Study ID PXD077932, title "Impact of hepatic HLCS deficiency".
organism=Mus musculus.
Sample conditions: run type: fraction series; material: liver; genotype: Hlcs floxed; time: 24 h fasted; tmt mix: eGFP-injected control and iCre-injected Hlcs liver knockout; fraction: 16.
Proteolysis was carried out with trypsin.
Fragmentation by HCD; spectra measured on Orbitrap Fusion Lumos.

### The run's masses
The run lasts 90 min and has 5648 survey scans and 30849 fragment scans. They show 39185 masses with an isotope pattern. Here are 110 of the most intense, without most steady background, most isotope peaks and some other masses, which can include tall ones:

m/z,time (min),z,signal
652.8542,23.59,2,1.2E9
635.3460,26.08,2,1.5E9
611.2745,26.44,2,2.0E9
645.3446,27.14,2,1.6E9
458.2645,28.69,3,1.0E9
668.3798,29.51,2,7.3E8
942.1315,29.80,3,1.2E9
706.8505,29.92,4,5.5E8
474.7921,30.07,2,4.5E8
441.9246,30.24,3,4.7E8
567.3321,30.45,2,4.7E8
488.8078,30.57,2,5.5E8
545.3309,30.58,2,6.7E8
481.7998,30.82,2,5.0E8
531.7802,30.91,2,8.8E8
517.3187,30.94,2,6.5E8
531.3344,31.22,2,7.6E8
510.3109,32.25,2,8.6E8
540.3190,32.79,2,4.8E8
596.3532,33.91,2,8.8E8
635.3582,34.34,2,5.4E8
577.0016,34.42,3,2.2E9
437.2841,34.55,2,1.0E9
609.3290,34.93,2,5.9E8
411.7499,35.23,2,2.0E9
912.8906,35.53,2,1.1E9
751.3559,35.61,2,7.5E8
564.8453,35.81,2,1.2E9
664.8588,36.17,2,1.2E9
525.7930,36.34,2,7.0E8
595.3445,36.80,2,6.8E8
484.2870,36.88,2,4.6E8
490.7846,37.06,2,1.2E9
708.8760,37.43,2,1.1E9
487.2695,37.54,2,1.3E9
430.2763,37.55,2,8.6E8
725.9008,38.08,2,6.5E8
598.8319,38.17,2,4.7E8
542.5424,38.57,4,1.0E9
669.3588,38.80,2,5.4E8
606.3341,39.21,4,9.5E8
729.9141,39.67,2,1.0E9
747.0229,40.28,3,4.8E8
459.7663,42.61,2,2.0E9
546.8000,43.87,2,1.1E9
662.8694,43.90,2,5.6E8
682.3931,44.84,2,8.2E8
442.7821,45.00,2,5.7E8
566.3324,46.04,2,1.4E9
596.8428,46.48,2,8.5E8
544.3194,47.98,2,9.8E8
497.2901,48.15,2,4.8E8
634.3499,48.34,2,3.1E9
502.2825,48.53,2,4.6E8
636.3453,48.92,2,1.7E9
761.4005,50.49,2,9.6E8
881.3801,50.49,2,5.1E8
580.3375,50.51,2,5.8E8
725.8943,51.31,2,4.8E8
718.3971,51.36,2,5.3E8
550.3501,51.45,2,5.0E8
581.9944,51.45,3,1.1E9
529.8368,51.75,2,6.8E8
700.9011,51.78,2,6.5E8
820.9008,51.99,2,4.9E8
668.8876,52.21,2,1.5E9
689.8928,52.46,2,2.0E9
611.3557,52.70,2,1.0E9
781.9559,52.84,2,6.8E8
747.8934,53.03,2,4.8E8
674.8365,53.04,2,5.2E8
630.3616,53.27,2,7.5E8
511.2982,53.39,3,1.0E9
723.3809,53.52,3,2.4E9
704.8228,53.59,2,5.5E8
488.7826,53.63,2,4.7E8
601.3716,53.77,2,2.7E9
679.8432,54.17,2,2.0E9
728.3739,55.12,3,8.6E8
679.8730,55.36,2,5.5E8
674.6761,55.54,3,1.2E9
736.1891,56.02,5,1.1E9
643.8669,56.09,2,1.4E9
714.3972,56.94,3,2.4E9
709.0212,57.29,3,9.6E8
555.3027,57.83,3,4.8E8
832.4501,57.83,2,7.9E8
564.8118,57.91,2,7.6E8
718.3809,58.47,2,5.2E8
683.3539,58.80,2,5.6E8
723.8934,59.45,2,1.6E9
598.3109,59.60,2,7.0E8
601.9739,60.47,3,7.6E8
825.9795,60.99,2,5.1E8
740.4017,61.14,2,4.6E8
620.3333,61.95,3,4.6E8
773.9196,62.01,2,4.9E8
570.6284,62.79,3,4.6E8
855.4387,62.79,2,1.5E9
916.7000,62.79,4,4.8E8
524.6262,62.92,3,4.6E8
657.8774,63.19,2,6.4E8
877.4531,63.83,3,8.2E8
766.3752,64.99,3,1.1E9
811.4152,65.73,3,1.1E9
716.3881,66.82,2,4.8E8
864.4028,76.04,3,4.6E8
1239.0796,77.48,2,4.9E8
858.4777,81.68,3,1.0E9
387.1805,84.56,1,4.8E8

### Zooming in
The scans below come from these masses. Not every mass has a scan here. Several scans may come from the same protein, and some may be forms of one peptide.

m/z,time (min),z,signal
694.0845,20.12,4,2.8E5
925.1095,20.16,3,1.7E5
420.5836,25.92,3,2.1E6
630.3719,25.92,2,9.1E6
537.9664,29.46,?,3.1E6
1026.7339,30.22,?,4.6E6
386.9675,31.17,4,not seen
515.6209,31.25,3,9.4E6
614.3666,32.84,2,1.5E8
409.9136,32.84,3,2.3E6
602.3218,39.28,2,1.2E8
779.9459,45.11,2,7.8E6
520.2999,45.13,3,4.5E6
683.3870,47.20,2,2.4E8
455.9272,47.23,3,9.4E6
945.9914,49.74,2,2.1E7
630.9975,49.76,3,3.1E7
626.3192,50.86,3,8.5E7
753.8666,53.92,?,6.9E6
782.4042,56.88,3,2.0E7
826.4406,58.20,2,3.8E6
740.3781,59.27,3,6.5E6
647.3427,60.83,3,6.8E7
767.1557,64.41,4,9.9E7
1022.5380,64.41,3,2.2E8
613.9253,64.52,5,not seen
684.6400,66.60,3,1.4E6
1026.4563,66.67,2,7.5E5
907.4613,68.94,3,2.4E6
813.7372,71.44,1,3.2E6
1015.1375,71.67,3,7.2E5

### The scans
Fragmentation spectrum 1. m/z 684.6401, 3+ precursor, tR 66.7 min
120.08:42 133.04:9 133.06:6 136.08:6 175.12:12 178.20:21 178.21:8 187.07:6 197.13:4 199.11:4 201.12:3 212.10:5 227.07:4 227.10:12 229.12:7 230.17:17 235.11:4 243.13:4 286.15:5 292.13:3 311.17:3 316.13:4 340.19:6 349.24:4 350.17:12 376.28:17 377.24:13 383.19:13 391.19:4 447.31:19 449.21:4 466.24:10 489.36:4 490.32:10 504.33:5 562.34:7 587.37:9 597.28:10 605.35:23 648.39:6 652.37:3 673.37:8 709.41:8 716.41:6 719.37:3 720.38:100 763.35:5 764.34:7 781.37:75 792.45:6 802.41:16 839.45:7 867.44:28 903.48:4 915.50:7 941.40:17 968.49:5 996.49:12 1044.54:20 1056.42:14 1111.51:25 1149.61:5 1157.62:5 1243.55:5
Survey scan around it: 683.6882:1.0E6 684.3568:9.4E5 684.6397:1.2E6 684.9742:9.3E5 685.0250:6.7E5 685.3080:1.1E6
Marked peaks: y1 = 175.12, y3 = 466.24, y4 = 597.28, y6 = 781.37, y6^2 = 391.19, y7 = 941.40, y8 = 1056.42, b1 = 377.24, b2 = 490.32, b3 = 605.35, b4 = 720.38, b5 = 867.44, b6 = 996.49, b7 = 1111.51, y2-NH3 = 286.15, y3-NH3 = 449.21, y6-H2O = 763.35, y6-NH3 = 764.34, a1 = 349.24, a5 = 839.45, a6 = 968.49, internal LD-CO = 201.12, internal LD = 229.12, internal YQ = 292.13, internal PSM = 316.13, imm. F = 120.08, imm. C(cam) = 133.04, imm. Y = 136.08, cleaved tag = 230.17
Sequence: [TMT6plex]-FLDDFEDC[Carbamidomethyl]PSMYQR
Confidence in the match: 99%
Source protein: Gamma-glutamylaminecyclotransferase (Ggact, Q923B0)

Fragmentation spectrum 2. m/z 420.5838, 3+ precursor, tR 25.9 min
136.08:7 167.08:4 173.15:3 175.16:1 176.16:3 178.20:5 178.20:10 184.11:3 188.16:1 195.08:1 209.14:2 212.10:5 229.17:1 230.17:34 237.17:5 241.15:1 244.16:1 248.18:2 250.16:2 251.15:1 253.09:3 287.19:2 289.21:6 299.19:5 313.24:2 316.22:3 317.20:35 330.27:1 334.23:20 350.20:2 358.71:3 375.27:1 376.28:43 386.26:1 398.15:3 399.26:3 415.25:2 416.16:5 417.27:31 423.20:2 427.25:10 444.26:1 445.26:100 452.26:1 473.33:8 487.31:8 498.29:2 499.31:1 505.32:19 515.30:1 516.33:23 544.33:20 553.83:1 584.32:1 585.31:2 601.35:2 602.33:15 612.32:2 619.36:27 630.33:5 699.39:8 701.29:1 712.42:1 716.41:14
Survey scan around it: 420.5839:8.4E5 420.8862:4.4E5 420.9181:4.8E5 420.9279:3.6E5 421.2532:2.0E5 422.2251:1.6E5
Marked peaks: y1 = 376.28, y2 = 505.32, y3 = 619.36, y4 = 716.41, y4^2 = 358.71, b1 = 317.20, b2 = 445.26, b3 = 544.33, y2-H2O = 487.31, y3-H2O = 601.35, y3-NH3 = 602.33, y4-NH3 = 699.39, y4-NH3^2 = 350.20, b2-H2O = 427.25, a1 = 289.21, a2 = 417.27, a3 = 516.33, internal PN-CO = 184.11, internal PN = 212.10, cleaved tag = 230.17
Sequence: [TMT6plex]-SQVPNEK[TMT6plex]
Confidence in the match: 99%
Source protein: ADP-ribose pyrophosphatase, mitochondrial (Nudt9, Q8BVU5)

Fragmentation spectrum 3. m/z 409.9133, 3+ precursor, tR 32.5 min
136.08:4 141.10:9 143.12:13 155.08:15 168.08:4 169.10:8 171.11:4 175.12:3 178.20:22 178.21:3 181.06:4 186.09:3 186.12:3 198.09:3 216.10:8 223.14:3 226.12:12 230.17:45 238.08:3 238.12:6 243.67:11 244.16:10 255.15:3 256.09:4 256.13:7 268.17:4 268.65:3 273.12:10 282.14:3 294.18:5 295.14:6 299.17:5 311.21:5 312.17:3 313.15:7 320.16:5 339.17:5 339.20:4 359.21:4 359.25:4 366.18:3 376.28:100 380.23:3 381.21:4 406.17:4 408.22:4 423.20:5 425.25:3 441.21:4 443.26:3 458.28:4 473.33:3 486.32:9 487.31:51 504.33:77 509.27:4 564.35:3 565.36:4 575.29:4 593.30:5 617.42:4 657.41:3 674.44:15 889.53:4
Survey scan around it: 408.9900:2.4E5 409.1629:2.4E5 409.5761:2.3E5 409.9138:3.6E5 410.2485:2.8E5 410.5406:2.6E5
Marked peaks: y1 = 376.28, y2 = 504.33, y3 = 617.42, y4 = 674.44, y6 = 889.53, b2 = 171.11, b3 = 268.17, b4 = 339.20, y1-NH3 = 359.25, y2-H2O = 486.32, y2-NH3 = 487.31, y2-NH3^2 = 244.16, y4-NH3 = 657.41, b5-H2O = 408.22, b7-H2O = 593.30, a2 = 143.12, a4 = 311.21, internal PA-CO = 141.10, internal GP = 155.08, internal PA = 169.10, internal QG = 186.09, internal SQ-H2O = 198.09, internal SQ = 216.10, internal GPA = 226.12, internal PAS-H2O = 238.12, internal PAS = 256.13, internal SQG = 273.12, internal QGL = 299.17, internal GPAS = 313.15, internal PASQG = 441.21, cleaved tag = 230.17
Sequence: IGPASQGLQK[TMT6plex]
Confidence in the match: 99%
Source protein: Carbonic anhydrase 2 (Ca2, P00920)

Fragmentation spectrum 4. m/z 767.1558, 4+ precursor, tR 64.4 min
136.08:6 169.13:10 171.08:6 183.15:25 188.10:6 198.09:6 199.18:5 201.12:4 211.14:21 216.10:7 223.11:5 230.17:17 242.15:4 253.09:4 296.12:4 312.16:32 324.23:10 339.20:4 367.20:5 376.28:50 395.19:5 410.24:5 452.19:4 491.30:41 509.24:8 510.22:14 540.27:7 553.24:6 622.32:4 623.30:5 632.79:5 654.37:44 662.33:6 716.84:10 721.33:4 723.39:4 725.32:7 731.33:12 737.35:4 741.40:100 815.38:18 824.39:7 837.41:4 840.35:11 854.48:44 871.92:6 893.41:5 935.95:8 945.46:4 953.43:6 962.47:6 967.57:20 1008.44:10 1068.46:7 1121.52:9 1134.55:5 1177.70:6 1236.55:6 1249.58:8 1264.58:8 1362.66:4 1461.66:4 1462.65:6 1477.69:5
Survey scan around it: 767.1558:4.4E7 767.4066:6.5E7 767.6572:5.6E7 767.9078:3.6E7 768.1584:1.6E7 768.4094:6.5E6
Marked peaks: y1 = 376.28, y2 = 491.30, y3 = 654.37, y4 = 741.40, y5 = 854.48, y6 = 967.57, y8 = 1177.70, b2 = 216.10, b16^2 = 824.39, y4-H2O = 723.39, b2-H2O = 198.09, b3-NH3 = 296.12, b4-NH3 = 395.19, b5-H2O = 509.24, b5-NH3 = 510.22, b6-H2O = 622.32, b6-NH3 = 623.30, b7-H2O = 737.35, b14-H2O = 1461.66, b14-NH3 = 1462.65, b14-H2O^2 = 731.33, b16-H2O^2 = 815.38, b17-H2O^2 = 871.92, b18-H2O^2 = 935.95, a2 = 188.10, internal PL-CO = 183.15, internal IS = 201.12, internal PL = 211.14, internal LQ = 242.15, internal HD = 253.09, internal PVD = 312.16, internal PLL = 324.23, internal LQP = 339.20, internal PALQ = 410.24, internal AQHD = 452.19, internal PVDID = 540.27, imm. Y = 136.08, cleaved tag = 230.17
Sequence: QSPVDIDTATAQHDPALQPLLISYDK[TMT6plex]
Confidence in the match: 90%
Source protein: Carbonic anhydrase 2 (Ca2, P00920)

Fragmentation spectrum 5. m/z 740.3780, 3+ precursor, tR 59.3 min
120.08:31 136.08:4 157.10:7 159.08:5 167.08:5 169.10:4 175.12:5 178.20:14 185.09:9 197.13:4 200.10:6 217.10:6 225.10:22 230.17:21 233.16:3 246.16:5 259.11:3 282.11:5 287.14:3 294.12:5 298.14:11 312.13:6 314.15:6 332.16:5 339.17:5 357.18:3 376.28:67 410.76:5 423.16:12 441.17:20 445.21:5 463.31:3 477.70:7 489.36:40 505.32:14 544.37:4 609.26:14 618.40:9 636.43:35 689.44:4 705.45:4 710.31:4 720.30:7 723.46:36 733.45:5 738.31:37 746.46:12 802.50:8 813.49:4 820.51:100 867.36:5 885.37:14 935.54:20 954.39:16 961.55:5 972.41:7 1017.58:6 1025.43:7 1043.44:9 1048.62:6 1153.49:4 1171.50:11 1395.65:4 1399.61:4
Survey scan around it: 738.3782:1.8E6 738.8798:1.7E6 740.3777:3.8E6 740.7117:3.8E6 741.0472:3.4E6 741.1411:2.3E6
Marked peaks: y1 = 376.28, y2 = 489.36, y3 = 636.43, y4 = 723.46, y5 = 820.51, y5^2 = 410.76, y6 = 935.54, y7 = 1048.62, b2 = 225.10, b3 = 312.13, b4 = 441.17, b6 = 609.26, b7 = 738.31, b8 = 885.37, b9 = 972.41, b10 = 1043.44, b11 = 1171.50, b13 = 1399.61, y4-H2O = 705.45, y5-H2O = 802.50, b3-H2O = 294.12, b4-H2O = 423.16, b7-H2O = 720.30, b8-H2O = 867.36, b9-H2O = 954.39, b9-H2O^2 = 477.70, b10-H2O = 1025.43, b11-H2O = 1153.49, a7 = 710.31, internal PS-CO = 157.10, internal SA = 159.08, internal PS-H2O = 167.08, internal PA = 169.10, internal PS = 185.09, internal AQ = 200.10, internal SAQ = 287.14, internal EPA = 298.14, internal PSF-H2O = 314.15, internal PSF = 332.16, internal QLD = 357.18, internal PAEF = 445.21, imm. F = 120.08, cleaved tag = 230.17
Sequence: SHSEPAEFSAQLDPSFIK[TMT6plex]
Confidence in the match: 99%
Source protein: 3-mercaptopyruvate sulfurtransferase (Mpst, Q99J99)

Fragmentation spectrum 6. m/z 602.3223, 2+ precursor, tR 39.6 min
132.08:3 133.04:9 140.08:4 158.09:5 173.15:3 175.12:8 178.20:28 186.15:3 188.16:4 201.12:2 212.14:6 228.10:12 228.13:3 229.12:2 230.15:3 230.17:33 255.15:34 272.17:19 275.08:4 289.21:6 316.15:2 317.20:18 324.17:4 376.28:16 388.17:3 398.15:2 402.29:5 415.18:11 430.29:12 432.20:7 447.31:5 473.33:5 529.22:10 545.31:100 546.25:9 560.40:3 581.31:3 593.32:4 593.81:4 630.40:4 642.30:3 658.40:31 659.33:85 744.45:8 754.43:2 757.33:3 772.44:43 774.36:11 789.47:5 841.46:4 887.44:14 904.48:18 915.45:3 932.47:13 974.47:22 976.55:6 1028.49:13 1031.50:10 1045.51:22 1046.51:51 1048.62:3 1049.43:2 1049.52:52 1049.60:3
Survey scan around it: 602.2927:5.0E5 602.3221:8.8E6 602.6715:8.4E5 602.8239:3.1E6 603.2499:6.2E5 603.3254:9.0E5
Marked peaks: y1 = 175.12, y2 = 272.17, y3 = 432.20, y4 = 546.25, y5 = 659.33, y6 = 774.36, y7 = 887.44, b1 = 317.20, b2 = 430.29, b3 = 545.31, b4 = 658.40, b5 = 772.44, b6 = 932.47, y1-NH3 = 158.09, y2-NH3 = 255.15, y3-NH3 = 415.18, y4-NH3 = 529.22, y5-NH3 = 642.30, y6-NH3 = 757.33, b5-H2O = 754.43, b6-NH3 = 915.45, a1 = 289.21, a2 = 402.29, a4 = 630.40, a5 = 744.45, a6 = 904.48, precursor-H2O^2 = 593.32, precursor-NH3^2 = 593.81, internal LD-CO = 201.12, internal IN = 228.13, internal LD = 229.12, internal NC[Carbamidomethyl] = 275.08, internal INC[Carbamidomethyl] = 388.17, imm. C(cam) = 133.04, cleaved tag = 230.17
Sequence: [TMT6plex]-SLDINC[Carbamidomethyl]PR
Confidence in the match: 99%
Source protein: Cytochrome P450 2E1 (Cyp2e1, Q05421)

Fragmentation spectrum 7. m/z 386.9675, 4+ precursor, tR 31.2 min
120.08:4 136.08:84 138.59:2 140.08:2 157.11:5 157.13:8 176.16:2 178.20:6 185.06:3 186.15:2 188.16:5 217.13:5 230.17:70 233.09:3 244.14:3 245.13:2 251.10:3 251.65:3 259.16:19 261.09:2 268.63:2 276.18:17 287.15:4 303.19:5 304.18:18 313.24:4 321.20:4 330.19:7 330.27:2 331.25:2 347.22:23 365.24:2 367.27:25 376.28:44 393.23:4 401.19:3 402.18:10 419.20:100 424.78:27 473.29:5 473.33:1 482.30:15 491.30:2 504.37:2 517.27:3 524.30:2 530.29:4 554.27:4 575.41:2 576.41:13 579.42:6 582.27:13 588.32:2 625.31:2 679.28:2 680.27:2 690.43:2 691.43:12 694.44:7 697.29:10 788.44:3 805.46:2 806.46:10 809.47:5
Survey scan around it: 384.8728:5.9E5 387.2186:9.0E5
Marked peaks: y1 = 376.28, y2^2 = 367.27, y3^2 = 424.78, y4^2 = 482.30, b2 = 304.18, b3 = 419.20, b4 = 582.27, b5 = 697.29, y4-H2O^2 = 473.29, b2-NH3 = 287.15, b3-H2O = 401.19, b3-NH3 = 402.18, b5-H2O = 679.28, b5-NH3 = 680.27, a2 = 276.18, a4 = 554.27, internal DDK[TMT6plex] = 588.32, imm. F = 120.08, imm. Y = 136.08, cleaved tag = 230.17
Sequence: RFDYDDK[TMT6plex]K[TMT6plex]
Confidence in the match: 99%
Source protein: Cytochrome P450 2E1 (Cyp2e1, Q05421)

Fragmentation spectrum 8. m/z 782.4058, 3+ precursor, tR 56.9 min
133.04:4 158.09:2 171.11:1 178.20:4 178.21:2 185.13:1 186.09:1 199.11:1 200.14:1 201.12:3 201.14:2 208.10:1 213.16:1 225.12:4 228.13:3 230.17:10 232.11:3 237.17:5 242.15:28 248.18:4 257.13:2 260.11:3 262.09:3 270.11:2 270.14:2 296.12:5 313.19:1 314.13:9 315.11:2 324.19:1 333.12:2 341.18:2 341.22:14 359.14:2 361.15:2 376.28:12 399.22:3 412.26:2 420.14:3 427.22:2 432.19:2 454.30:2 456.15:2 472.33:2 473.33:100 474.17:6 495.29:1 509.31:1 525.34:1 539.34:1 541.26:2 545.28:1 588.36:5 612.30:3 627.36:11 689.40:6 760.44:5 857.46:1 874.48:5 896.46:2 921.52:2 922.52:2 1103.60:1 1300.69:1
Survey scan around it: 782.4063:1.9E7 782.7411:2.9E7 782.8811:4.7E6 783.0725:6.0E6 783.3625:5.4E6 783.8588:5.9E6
Marked peaks: y1 = 376.28, y2 = 473.33, y2^2 = 237.17, y3 = 588.36, y4 = 689.40, y5 = 760.44, y6 = 874.48, y10 = 1300.69, b2 = 242.15, b3 = 341.22, b4 = 454.30, b5 = 525.34, y6-NH3 = 857.46, b2-NH3 = 225.12, b3-NH3 = 324.19, internal NA-CO = 158.09, internal PT-CO = 171.11, internal IA = 185.13, internal NA = 186.09, internal PT = 199.11, internal QV-CO = 200.14, internal VI = 213.16, internal QV = 228.13, internal C[Carbamidomethyl]V-CO = 232.11, internal C[Carbamidomethyl]V = 260.11, internal TC[Carbamidomethyl] = 262.09, internal PTD-H2O = 296.12, internal PTD = 314.13, internal ATC[Carbamidomethyl]-H2O = 315.11, internal ATC[Carbamidomethyl] = 333.12, internal C[Carbamidomethyl]PT = 359.14, internal TC[Carbamidomethyl]V = 361.15, internal QVIA = 412.26, internal C[Carbamidomethyl]VC[Carbamidomethyl] = 420.14, internal PTDI = 427.22, internal ATC[Carbamidomethyl]V = 432.19, internal C[Carbamidomethyl]PTD = 474.17, internal PTDIN = 541.26, internal PTDINA = 612.30, imm. C(cam) = 133.04, cleaved tag = 230.17
Sequence: IQVIATC[Carbamidomethyl]VC[Carbamidomethyl]PTDINATDPK[TMT6plex]
Confidence in the match: 99%
Source protein: All-trans-retinol dehydrogenase [NAD(+)] ADH4 (Adh4, Q9QYY9)

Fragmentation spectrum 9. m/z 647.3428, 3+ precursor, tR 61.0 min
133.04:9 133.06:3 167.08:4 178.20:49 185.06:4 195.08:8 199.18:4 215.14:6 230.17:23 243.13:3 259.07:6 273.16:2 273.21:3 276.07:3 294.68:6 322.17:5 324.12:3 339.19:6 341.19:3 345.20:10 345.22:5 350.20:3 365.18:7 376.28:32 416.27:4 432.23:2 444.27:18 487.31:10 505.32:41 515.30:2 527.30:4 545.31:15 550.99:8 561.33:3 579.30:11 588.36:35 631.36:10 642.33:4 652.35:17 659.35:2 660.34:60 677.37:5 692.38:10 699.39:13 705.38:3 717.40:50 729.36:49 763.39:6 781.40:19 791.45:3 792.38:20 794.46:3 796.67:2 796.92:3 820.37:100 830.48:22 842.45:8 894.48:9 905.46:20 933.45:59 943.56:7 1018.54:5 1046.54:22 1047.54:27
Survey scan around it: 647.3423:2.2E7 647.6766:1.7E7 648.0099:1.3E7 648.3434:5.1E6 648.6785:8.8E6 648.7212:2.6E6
Marked peaks: y1 = 376.28, y2 = 505.32, y3 = 652.35, y4 = 781.40, y5 = 894.48, b1 = 345.20, b2 = 444.27, b3 = 545.31, b4 = 660.34, b5 = 820.37, b6 = 933.45, b7 = 1046.54, y2-H2O = 487.31, y3-CH4SO = 588.36, y4-CH4SO = 717.40, y4-H2O = 763.39, y5-CH4SO = 830.48, y6-CH4SO = 943.56, b3-H2O = 527.30, b4-H2O = 642.33, a2 = 416.27, a5 = 792.38, a6 = 905.46, a7 = 1018.54, internal IE-CO = 215.14, internal IE = 243.13, internal DC[Carbamidomethyl] = 276.07, imm. C(cam) = 133.04, cleaved tag = 230.17, b7 isotope = 1047.54
Sequence: [TMT6plex]-DVTDC[Carbamidomethyl]LLIEM[Oxidation]EK[TMT6plex]
Confidence in the match: 99%
Source protein: Cytochrome P450 2E1 (Cyp2e1, Q05421)

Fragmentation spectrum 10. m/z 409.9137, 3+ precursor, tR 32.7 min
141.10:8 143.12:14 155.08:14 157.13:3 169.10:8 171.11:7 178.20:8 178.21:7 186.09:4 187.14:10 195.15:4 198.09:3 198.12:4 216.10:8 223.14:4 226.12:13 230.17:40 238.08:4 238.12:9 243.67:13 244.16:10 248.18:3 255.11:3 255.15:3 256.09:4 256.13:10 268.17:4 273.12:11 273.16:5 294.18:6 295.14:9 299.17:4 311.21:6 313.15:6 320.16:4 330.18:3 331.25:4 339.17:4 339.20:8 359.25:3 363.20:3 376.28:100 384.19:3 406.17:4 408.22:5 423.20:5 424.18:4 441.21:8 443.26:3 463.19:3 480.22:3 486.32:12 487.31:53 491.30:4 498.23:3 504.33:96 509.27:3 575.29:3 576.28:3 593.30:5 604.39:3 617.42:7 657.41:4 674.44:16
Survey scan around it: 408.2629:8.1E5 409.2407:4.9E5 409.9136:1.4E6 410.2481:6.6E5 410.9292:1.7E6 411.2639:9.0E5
The same precursor as scan 3 and at about the same time. Shared peaks include that scan's b2, b3, b4, y1, y2, y3 and y4.
Marked peaks: y1 = 376.28, y2 = 504.33, y3 = 617.42, y4 = 674.44, b2 = 171.11, b3 = 268.17, b4 = 339.20, y1-NH3 = 359.25, y2-H2O = 486.32, y2-NH3 = 487.31, y2-NH3^2 = 244.16, y4-NH3 = 657.41, b5-H2O = 408.22, b7-H2O = 593.30, a2 = 143.12, a4 = 311.21, internal PA-CO = 141.10, internal GP = 155.08, internal PA = 169.10, internal QG = 186.09, internal SQ-H2O = 198.09, internal SQ = 216.10, internal GPA = 226.12, internal PAS-H2O = 238.12, internal SQG-H2O = 255.11, internal PAS = 256.13, internal SQG = 273.12, internal QGL = 299.17, internal GPAS = 313.15, internal PASQ = 384.19, internal PASQG = 441.21, cleaved tag = 230.17
Sequence: IGPASQGLQK[TMT6plex]
Confidence in the match: 99%
Source protein: Carbonic anhydrase 2 (Ca2, P00920)

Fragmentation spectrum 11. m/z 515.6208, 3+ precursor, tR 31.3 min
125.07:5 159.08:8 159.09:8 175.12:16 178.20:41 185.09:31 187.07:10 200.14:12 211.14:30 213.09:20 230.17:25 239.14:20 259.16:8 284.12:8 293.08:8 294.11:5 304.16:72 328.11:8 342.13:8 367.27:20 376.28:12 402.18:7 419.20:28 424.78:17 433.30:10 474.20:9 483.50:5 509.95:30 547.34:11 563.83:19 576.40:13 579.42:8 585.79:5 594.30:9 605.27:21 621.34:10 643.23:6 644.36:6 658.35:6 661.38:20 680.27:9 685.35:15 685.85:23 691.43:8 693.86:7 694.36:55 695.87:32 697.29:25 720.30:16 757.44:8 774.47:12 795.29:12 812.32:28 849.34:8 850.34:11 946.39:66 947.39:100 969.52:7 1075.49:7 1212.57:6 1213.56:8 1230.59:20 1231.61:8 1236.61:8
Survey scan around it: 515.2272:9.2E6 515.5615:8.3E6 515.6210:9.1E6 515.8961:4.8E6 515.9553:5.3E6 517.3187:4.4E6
Same neutral mass as scan 7, in a different charge state and at about the same time. Recurring here: scan 7's b3, b5, y1, y2^2 and y3^2.
Marked peaks: y1 = 376.28, y2^2 = 367.27, y3^2 = 424.78, y5^2 = 563.83, y6^2 = 621.34, b3 = 419.20, b5 = 697.29, b6 = 812.32, b3-NH3 = 402.18, b5-NH3 = 680.27, b6-NH3 = 795.29, precursor-NH3^3 = 509.95, cleaved tag = 230.17
Sequence: RFDYDDK[TMT6plex]K[TMT6plex]
Confidence in the match: 99%
Source protein: Cytochrome P450 2E1 (Cyp2e1, Q05421)

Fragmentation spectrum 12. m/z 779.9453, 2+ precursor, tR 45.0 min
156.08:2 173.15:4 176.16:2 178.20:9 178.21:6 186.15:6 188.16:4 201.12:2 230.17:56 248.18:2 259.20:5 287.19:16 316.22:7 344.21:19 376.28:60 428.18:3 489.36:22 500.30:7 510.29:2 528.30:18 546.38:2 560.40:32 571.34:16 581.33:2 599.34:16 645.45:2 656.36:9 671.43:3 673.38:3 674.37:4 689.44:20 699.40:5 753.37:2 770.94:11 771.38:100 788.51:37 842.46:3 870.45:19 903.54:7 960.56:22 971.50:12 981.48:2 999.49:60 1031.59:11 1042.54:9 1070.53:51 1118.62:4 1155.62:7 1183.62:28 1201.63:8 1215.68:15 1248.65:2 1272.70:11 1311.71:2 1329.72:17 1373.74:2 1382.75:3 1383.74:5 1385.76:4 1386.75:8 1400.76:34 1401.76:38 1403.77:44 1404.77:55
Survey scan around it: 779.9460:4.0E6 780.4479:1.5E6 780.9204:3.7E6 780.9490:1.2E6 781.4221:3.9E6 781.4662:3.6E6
Marked peaks: y1 = 376.28, y2 = 489.36, y3 = 560.40, y4 = 689.44, y5 = 788.51, y6 = 903.54, y7 = 960.56, y8 = 1031.59, y9 = 1118.62, y10 = 1215.68, y11 = 1272.70, b1 = 287.19, b2 = 344.21, b4 = 528.30, b5 = 599.34, b6 = 656.36, b7 = 771.38, b8 = 870.45, b9 = 999.49, b10 = 1070.53, b11 = 1183.62, y4-H2O = 671.43, b4-H2O = 510.29, b5-H2O = 581.33, b7-H2O = 753.37, b9-H2O = 981.48, a1 = 259.20, a2 = 316.22, a4 = 500.30, a5 = 571.34, a8 = 842.46, a9 = 971.50, a10 = 1042.54, a11 = 1155.62, precursor-H2O^2 = 770.94, internal PSAGD = 428.18, cleaved tag = 230.17
Sequence: [TMT6plex]-GGPSAGDVEAIK[TMT6plex]
Confidence in the match: 99%
Source protein: U2 small nuclear ribonucleoprotein A' (Snrpa1, P57784)

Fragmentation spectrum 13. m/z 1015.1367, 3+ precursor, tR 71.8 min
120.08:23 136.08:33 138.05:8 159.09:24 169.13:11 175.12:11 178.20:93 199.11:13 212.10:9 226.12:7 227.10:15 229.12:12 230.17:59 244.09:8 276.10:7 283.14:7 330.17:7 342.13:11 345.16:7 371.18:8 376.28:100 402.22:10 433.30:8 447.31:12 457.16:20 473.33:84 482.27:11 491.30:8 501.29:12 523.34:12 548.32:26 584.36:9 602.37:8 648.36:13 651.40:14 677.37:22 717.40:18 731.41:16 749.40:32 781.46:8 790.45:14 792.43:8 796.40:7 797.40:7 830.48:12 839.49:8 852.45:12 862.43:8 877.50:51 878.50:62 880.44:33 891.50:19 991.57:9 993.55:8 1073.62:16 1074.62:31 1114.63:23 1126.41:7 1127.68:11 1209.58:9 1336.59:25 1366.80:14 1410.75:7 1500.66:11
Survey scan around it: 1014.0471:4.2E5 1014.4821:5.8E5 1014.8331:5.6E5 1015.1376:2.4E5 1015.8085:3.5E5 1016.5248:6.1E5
Marked peaks: y1 = 376.28, y2 = 473.33, y3 = 602.37, y4 = 731.41, y5 = 830.48, y6 = 993.55, b2 = 402.22, b3 = 501.29, b4 = 648.36, b5 = 749.40, b6 = 880.44, b10 = 1336.59, y3-H2O = 584.36, b6-H2O = 862.43, a6 = 852.45, internal PED = 342.13, internal PEDD = 457.16, imm. F = 120.08, imm. Y = 136.08, imm. W = 159.09, cleaved tag = 230.17
Sequence: [TMT6plex]-GDVFTMPEDDYWSYDYVEEPK[TMT6plex]
Confidence in the match: 99%
Source protein: Vitronectin (Vtn, P29788)

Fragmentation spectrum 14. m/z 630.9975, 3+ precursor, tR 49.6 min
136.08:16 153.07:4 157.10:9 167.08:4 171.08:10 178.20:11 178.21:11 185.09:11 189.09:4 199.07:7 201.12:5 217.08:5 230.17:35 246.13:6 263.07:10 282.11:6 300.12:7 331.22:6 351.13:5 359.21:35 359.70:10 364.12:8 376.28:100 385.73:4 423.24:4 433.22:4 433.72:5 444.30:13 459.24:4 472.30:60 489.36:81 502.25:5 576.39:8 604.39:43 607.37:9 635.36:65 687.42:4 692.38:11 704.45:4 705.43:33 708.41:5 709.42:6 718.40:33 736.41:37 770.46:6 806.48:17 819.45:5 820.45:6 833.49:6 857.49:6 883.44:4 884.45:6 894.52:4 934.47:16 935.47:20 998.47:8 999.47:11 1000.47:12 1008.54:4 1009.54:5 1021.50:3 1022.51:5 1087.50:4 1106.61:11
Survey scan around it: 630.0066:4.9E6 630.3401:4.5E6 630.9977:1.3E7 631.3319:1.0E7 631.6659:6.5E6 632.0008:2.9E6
Marked peaks: y1 = 376.28, y2 = 489.36, y3 = 604.39, y4 = 705.43, y5 = 806.48, y7 = 1008.54, b1 = 359.21, b2 = 472.30, b3 = 635.36, b4 = 736.41, b5 = 883.44, b6 = 998.47, y4-H2O = 687.42, b4-H2O = 718.40, b5-CH4SO = 819.45, b6-CH4SO = 934.47, b7-CH4SO = 1021.50, a1 = 331.22, a2 = 444.30, a3 = 607.37, a4 = 708.41, internal ST-H2O = 171.08, internal ST = 189.09, internal TD-H2O = 199.07, internal TD = 217.08, internal M[Oxidation]D = 263.07, internal TM[Oxidation]D = 364.12, imm. Y = 136.08, cleaved tag = 230.17
Sequence: [TMT6plex]-EIYTM[Oxidation]DSTTDIK[TMT6plex]
Confidence in the match: 99%
Source protein: Lysosome-associated membrane glycoprotein 1 (Lamp1, P11438)

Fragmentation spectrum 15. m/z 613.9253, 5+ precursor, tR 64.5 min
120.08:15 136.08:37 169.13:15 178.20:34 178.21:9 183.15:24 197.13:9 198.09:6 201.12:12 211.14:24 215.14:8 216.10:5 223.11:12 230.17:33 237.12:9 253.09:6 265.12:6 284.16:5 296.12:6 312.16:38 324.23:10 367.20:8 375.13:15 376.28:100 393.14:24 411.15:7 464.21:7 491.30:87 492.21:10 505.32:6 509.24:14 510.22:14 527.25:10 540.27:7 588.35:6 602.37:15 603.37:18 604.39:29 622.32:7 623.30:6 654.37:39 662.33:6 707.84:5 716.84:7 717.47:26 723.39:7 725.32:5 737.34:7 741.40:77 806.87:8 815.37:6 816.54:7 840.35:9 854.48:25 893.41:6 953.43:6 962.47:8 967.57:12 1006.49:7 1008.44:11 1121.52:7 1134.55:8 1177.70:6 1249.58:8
The same neutral mass as scan 4, in a different charge state and at about the same time. Shared peaks include that scan's b2, y1, y2, y3, y4, y5, y6 and y8.
Marked peaks: y1 = 376.28, y2 = 491.30, y3 = 654.37, y4 = 741.40, y5 = 854.48, y6 = 967.57, y8 = 1177.70, b2 = 216.10, b5 = 527.25, y4-H2O = 723.39, b2-H2O = 198.09, b3-NH3 = 296.12, b5-H2O = 509.24, b5-NH3 = 510.22, b6-H2O = 622.32, b6-NH3 = 623.30, b7-H2O = 737.34, b16-H2O^2 = 815.37, internal PV-CO = 169.13, internal PL-CO = 183.15, internal PV = 197.13, internal IS = 201.12, internal PL = 211.14, internal HD = 253.09, internal SPV = 284.16, internal PVD = 312.16, internal PLL = 324.23, internal PVDID = 540.27, imm. Y = 136.08, cleaved tag = 230.17
Sequence: QSPVDIDTATAQHDPALQPLLISYDK[TMT6plex]
Confidence in the match: 90%
Source protein: Carbonic anhydrase 2 (Ca2, P00920)

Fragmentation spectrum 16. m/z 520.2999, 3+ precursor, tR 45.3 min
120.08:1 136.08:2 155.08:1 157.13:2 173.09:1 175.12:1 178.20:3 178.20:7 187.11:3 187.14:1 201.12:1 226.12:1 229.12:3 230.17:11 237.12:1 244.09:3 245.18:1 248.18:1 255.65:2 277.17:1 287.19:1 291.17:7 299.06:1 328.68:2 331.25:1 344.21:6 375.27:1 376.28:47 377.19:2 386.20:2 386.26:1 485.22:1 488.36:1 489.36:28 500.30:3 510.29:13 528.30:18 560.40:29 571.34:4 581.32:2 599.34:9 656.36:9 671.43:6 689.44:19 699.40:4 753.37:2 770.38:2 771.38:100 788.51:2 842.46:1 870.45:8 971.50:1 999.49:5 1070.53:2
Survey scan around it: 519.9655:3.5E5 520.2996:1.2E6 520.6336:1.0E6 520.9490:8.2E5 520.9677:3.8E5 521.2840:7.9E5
The same neutral mass as scan 12, in a different charge state and at about the same time. The peaks in common include that scan's b8, b9, b10, y1, y2, y3, y4 and y5.
Marked peaks: y1 = 376.28, y2 = 489.36, y2^2 = 245.18, y3 = 560.40, y4 = 689.44, y5 = 788.51, b1 = 287.19, b2 = 344.21, b4 = 528.30, b5 = 599.34, b6 = 656.36, b7 = 771.38, b8 = 870.45, b9 = 999.49, b10 = 1070.53, y4-H2O = 671.43, b4-H2O = 510.29, b5-H2O = 581.32, b7-H2O = 753.37, a4 = 500.30, a5 = 571.34, a8 = 842.46, a9 = 971.50, internal GP = 155.08, internal VE-CO = 201.12, internal VE = 229.12, internal AGD = 244.09, cleaved tag = 230.17
Sequence: [TMT6plex]-GGPSAGDVEAIK[TMT6plex]
Confidence in the match: 99%
Source protein: U2 small nuclear ribonucleoprotein A' (Snrpa1, P57784)

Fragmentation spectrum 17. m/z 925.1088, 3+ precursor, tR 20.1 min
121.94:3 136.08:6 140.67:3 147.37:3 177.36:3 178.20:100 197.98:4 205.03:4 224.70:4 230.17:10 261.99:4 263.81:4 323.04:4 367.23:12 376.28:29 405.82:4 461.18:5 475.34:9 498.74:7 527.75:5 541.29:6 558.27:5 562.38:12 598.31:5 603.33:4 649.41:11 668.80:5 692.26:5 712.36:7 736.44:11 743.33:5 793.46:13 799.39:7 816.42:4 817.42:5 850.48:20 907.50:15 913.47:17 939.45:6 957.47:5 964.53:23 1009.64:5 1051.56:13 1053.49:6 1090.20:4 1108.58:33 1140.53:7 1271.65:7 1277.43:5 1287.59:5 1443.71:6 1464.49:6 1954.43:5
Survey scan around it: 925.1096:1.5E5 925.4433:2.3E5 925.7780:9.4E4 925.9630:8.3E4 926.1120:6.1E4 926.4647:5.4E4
Marked peaks: y1 = 376.28, y2 = 475.34, y3 = 562.38, y4 = 649.41, y5 = 736.44, y6 = 793.46, y7 = 850.48, y8 = 907.50, y9 = 964.53, y10 = 1051.56, y11 = 1108.58, y12 = 1271.65, b1 = 367.23, b3 = 541.29, b4 = 598.31, b6 = 712.36, b7 = 799.39, imm. Y = 136.08, cleaved tag = 230.17
Sequence: [TMT6plex]-HSSGGGSRGGSSSGGGYGSGGGGSSSVK[TMT6plex] isolated at M+1
Confidence in the match: 90%
Source protein: Keratin, type II cytoskeletal 2 epidermal (KRT2, P35908, Homo sapiens) (or a close relative), a common contaminant

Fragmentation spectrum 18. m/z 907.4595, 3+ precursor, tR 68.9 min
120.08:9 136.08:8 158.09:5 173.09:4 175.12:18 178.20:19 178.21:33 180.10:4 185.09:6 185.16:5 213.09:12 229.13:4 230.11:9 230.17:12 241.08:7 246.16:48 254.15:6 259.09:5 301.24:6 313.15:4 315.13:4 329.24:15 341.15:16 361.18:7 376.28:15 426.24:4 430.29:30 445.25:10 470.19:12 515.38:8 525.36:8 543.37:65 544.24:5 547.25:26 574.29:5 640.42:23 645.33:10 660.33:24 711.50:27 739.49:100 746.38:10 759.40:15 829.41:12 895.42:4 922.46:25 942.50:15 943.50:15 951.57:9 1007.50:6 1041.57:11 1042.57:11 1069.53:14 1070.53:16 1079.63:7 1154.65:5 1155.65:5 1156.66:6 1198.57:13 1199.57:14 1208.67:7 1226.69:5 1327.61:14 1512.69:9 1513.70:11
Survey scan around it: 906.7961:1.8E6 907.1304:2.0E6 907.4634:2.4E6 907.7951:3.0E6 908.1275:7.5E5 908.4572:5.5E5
Marked peaks: y1 = 175.12, y2 = 246.16, y3 = 361.18, y5 = 547.25, y6 = 660.33, y7 = 759.40, y8 = 922.46, y9 = 1069.53, y10 = 1198.57, y11 = 1327.61, y13 = 1512.69, b1 = 329.24, b2 = 430.29, b3 = 543.37, b4 = 640.42, b5 = 739.49, b7 = 951.57, b8 = 1079.63, b9 = 1208.67, y1-NH3 = 158.09, y2-NH3 = 229.13, b3-H2O = 525.36, a1 = 301.24, a3 = 515.38, a5 = 711.50, internal PD-CO = 185.09, internal PD = 213.09, internal EE-H2O = 241.08, internal EE = 259.09, internal QEG = 315.13, internal PDQ = 341.15, internal PDQE = 470.19, imm. F = 120.08, imm. Y = 136.08, cleaved tag = 230.17, y9 isotope = 1070.53, y10 isotope = 1199.57, y13 isotope = 1513.70
Sequence: [TMT6plex]-VTLPVPDQEGQEEFYVLGEDAR
Confidence in the match: 99%
Source protein: UBX domain-containing protein 6 (Ubxn6, Q99PL6)

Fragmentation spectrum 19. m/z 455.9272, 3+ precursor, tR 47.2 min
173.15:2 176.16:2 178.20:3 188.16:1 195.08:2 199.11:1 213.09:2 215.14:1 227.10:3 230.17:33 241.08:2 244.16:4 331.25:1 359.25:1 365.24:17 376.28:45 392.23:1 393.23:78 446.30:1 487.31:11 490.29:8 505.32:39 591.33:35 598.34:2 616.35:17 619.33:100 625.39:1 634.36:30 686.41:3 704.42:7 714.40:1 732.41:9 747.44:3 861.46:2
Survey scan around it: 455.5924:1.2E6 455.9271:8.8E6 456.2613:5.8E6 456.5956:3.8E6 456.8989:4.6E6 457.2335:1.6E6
Marked peaks: y1 = 376.28, y2 = 505.32, y3 = 634.36, y4 = 747.44, b1 = 393.23, b2 = 490.29, b3 = 619.33, b4 = 732.41, b5 = 861.46, y1-NH3 = 359.25, y2-H2O = 487.31, y2-H2O^2 = 244.16, y3-H2O = 616.35, b4-H2O = 714.40, a1 = 365.24, a3 = 591.33, a4 = 704.42, internal PE-CO = 199.11, internal PE = 227.10, cleaved tag = 230.17
Sequence: [TMT6plex]-YPEIEEK[TMT6plex]
Confidence in the match: 99%
Source protein: Cytochrome P450 2E1 (Cyp2e1, Q05421)

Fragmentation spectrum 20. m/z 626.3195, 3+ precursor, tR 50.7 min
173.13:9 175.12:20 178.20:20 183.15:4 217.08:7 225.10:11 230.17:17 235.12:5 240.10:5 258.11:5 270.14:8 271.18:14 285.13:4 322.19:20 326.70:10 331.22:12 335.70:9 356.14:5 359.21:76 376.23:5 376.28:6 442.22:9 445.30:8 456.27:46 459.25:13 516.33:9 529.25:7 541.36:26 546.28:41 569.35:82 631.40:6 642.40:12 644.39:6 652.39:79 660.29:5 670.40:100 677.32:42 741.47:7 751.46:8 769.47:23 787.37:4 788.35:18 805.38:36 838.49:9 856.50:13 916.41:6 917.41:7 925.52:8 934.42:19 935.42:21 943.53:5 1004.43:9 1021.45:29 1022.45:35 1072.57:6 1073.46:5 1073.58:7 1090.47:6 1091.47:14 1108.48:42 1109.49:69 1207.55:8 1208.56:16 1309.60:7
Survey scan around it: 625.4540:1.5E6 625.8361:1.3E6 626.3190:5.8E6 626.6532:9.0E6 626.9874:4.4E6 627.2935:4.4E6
Marked peaks: y1 = 175.12, y2 = 322.19, y3 = 459.25, y4 = 546.28, y5 = 677.32, y6 = 805.38, y7 = 934.42, y8 = 1021.45, y9 = 1108.48, y10 = 1207.55, b1 = 359.21, b2 = 456.27, b3 = 569.35, b4 = 670.40, b5 = 769.47, b6 = 856.50, b7 = 943.53, b8 = 1072.57, y3-NH3 = 442.22, y4-NH3 = 529.25, y5-NH3 = 660.29, y6-H2O = 787.37, y6-NH3 = 788.35, y7-H2O = 916.41, y8-NH3 = 1004.43, y9-H2O = 1090.47, b4-H2O = 652.39, b5-H2O = 751.46, b6-H2O = 838.49, b7-H2O = 925.52, a1 = 331.22, a3 = 541.36, a4 = 642.40, a5 = 741.47, internal SE = 217.08, internal SH = 225.10, internal EQ-H2O = 240.10, internal EQ = 258.11, internal HF = 285.13, internal MSH = 356.14, cleaved tag = 230.17, y7 isotope = 935.42, y8 isotope = 1022.45, b8 isotope = 1073.58
Sequence: [TMT6plex]-EPITVSSEQMSHFR
Confidence in the match: 99%
Source protein: Carbonic anhydrase 2 (Ca2, P00920)

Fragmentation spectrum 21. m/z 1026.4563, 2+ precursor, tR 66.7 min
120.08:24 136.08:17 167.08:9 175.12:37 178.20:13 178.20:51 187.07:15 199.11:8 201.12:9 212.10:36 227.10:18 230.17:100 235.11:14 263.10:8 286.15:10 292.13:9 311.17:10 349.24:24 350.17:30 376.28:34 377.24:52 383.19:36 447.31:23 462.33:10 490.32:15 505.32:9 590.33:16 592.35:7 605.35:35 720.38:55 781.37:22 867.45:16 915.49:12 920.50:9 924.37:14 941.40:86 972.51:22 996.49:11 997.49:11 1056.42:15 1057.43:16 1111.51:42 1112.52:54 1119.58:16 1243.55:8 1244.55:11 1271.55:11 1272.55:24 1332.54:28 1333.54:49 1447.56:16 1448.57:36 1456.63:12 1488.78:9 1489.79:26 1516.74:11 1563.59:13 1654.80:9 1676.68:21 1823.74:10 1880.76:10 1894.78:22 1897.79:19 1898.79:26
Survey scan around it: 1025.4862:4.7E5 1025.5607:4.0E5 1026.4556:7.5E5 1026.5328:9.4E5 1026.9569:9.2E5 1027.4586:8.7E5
Same neutral mass as scan 1, in a different charge state and at about the same time. The peaks in common include that scan's b4, b5, b6, b7, y1, y6, y7 and y8.
Marked peaks: y1 = 175.12, y6 = 781.37, y7 = 941.40, y8 = 1056.42, y10 = 1332.54, y11 = 1447.56, b1 = 377.24, b2 = 490.32, b3 = 605.35, b4 = 720.38, b5 = 867.45, b6 = 996.49, b7 = 1111.51, b8 = 1271.55, y2-NH3 = 286.15, y7-NH3 = 924.37, a1 = 349.24, a2 = 462.33, a8 = 1243.55, imm. F = 120.08, imm. Y = 136.08, cleaved tag = 230.17, b6 isotope = 997.49, y8 isotope = 1057.43, b7 isotope = 1112.52, a8 isotope = 1244.55
Sequence: [TMT6plex]-FLDDFEDC[Carbamidomethyl]PSMYQR
Confidence in the match: 99%
Source protein: Gamma-glutamylaminecyclotransferase (Ggact, Q923B0)

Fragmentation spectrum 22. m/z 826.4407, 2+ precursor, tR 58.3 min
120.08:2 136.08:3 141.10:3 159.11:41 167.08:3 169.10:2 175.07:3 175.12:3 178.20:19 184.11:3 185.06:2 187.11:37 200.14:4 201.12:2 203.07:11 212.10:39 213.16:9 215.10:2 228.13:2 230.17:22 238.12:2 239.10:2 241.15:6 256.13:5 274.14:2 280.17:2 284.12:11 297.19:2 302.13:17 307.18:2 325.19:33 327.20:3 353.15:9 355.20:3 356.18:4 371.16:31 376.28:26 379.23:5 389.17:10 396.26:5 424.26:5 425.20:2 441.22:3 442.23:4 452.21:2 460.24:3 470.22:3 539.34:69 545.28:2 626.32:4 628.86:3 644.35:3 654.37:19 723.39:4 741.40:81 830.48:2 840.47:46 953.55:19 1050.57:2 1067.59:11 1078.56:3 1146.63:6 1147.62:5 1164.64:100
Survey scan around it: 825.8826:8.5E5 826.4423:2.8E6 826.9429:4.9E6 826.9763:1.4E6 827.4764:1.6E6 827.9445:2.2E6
Marked peaks: y1 = 376.28, y2 = 539.34, y3 = 654.37, y4 = 741.40, y5 = 840.47, y6 = 953.55, y7 = 1067.59, y8 = 1164.64, b2 = 187.11, b3 = 302.13, b4 = 389.17, y4-H2O = 723.39, y7-NH3 = 1050.57, y8-H2O = 1146.63, y8-NH3 = 1147.62, b2-H2O = 169.10, b3-H2O = 284.12, b4-H2O = 371.16, b5-H2O = 470.22, a2 = 159.11, a3 = 274.14, internal DS-CO = 175.07, internal PN-CO = 184.11, internal DS-H2O = 185.06, internal NL-CO = 200.14, internal DS = 203.07, internal PN = 212.10, internal LV = 213.16, internal VD = 215.10, internal NL = 228.13, internal PNL = 325.19, internal NLV = 327.20, internal VPNL = 424.26, internal PNLVSD = 626.32, imm. Y = 136.08, cleaved tag = 230.17
Sequence: SVDSVPNLVSDYK[TMT6plex]
Confidence in the match: 99%
Source protein: All-trans-retinol dehydrogenase [NAD(+)] ADH4 (Adh4, Q9QYY9)

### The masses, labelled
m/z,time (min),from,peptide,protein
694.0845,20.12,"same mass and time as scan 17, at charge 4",[TMT6plex]-HSSGGGSRGGSSSGGGYGSGGGGSSSVK[TMT6plex] isolated at M+1,"KRT2 of Homo sapiens (or a close relative), a contaminant"
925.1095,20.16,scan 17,[TMT6plex]-HSSGGGSRGGSSSGGGYGSGGGGSSSVK[TMT6plex] isolated at M+1,"KRT2 of Homo sapiens (or a close relative), a contaminant"
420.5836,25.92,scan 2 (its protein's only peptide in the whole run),[TMT6plex]-SQVPNEK[TMT6plex],Nudt9 (rests on one peptide)
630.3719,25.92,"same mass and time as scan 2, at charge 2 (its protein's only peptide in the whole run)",[TMT6plex]-SQVPNEK[TMT6plex],Nudt9 (rests on one peptide)
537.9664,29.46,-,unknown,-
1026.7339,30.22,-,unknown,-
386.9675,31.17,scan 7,RFDYDDK[TMT6plex]K[TMT6plex],Cyp2e1
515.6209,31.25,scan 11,RFDYDDK[TMT6plex]K[TMT6plex],Cyp2e1
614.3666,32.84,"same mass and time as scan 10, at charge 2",IGPASQGLQK[TMT6plex],Ca2
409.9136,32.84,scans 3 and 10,IGPASQGLQK[TMT6plex],Ca2
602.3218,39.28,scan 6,[TMT6plex]-SLDINC[Carbamidomethyl]PR,Cyp2e1
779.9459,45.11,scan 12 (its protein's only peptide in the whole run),[TMT6plex]-GGPSAGDVEAIK[TMT6plex],Snrpa1 (rests on one peptide)
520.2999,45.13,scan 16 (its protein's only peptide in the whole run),[TMT6plex]-GGPSAGDVEAIK[TMT6plex],Snrpa1 (rests on one peptide)
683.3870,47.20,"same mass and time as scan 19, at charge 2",[TMT6plex]-YPEIEEK[TMT6plex],Cyp2e1
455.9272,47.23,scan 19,[TMT6plex]-YPEIEEK[TMT6plex],Cyp2e1
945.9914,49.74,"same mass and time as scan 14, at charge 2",[TMT6plex]-EIYTM[Oxidation]DSTTDIK[TMT6plex],Lamp1
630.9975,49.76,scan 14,[TMT6plex]-EIYTM[Oxidation]DSTTDIK[TMT6plex],Lamp1
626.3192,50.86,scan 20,[TMT6plex]-EPITVSSEQMSHFR,Ca2
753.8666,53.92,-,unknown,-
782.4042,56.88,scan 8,IQVIATC[Carbamidomethyl]VC[Carbamidomethyl]PTDINATDPK[TMT6plex],Adh4
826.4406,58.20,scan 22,SVDSVPNLVSDYK[TMT6plex],Adh4
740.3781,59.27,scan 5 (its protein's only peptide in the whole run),SHSEPAEFSAQLDPSFIK[TMT6plex],Mpst (rests on one peptide)
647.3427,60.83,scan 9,[TMT6plex]-DVTDC[Carbamidomethyl]LLIEM[Oxidation]EK[TMT6plex],Cyp2e1
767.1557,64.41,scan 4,QSPVDIDTATAQHDPALQPLLISYDK[TMT6plex],Ca2
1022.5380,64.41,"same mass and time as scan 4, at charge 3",QSPVDIDTATAQHDPALQPLLISYDK[TMT6plex],Ca2
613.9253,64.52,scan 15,QSPVDIDTATAQHDPALQPLLISYDK[TMT6plex],Ca2
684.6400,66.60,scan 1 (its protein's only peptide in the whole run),[TMT6plex]-FLDDFEDC[Carbamidomethyl]PSMYQR,Ggact (rests on one peptide)
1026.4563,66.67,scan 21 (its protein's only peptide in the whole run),[TMT6plex]-FLDDFEDC[Carbamidomethyl]PSMYQR,Ggact (rests on one peptide)
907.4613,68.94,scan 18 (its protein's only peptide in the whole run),[TMT6plex]-VTLPVPDQEGQEEFYVLGEDAR,Ubxn6 (rests on one peptide)
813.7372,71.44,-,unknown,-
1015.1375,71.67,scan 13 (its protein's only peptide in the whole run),[TMT6plex]-GDVFTMPEDDYWSYDYVEEPK[TMT6plex],Vtn (rests on one peptide)

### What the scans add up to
- Scans 3, 4, 10, 15 and 20: 3 peptides of Carbonic anhydrase 2 (Ca2, P00920). These scans cover residues 28-53, 149-158 and 213-226 of its 260 residues.
- Scans 6, 7, 9, 11 and 19: 4 peptides of Cytochrome P450 2E1 (Cyp2e1, Q05421). These scans cover residues 188-195, 256-275 and 318-324 of its 493 residues.
- Scans 8 and 22: 2 peptides of All-trans-retinol dehydrogenase [NAD(+)] ADH4 (Adh4, Q9QYY9). These scans cover residues 39-57 and 327-339 of its 377 residues.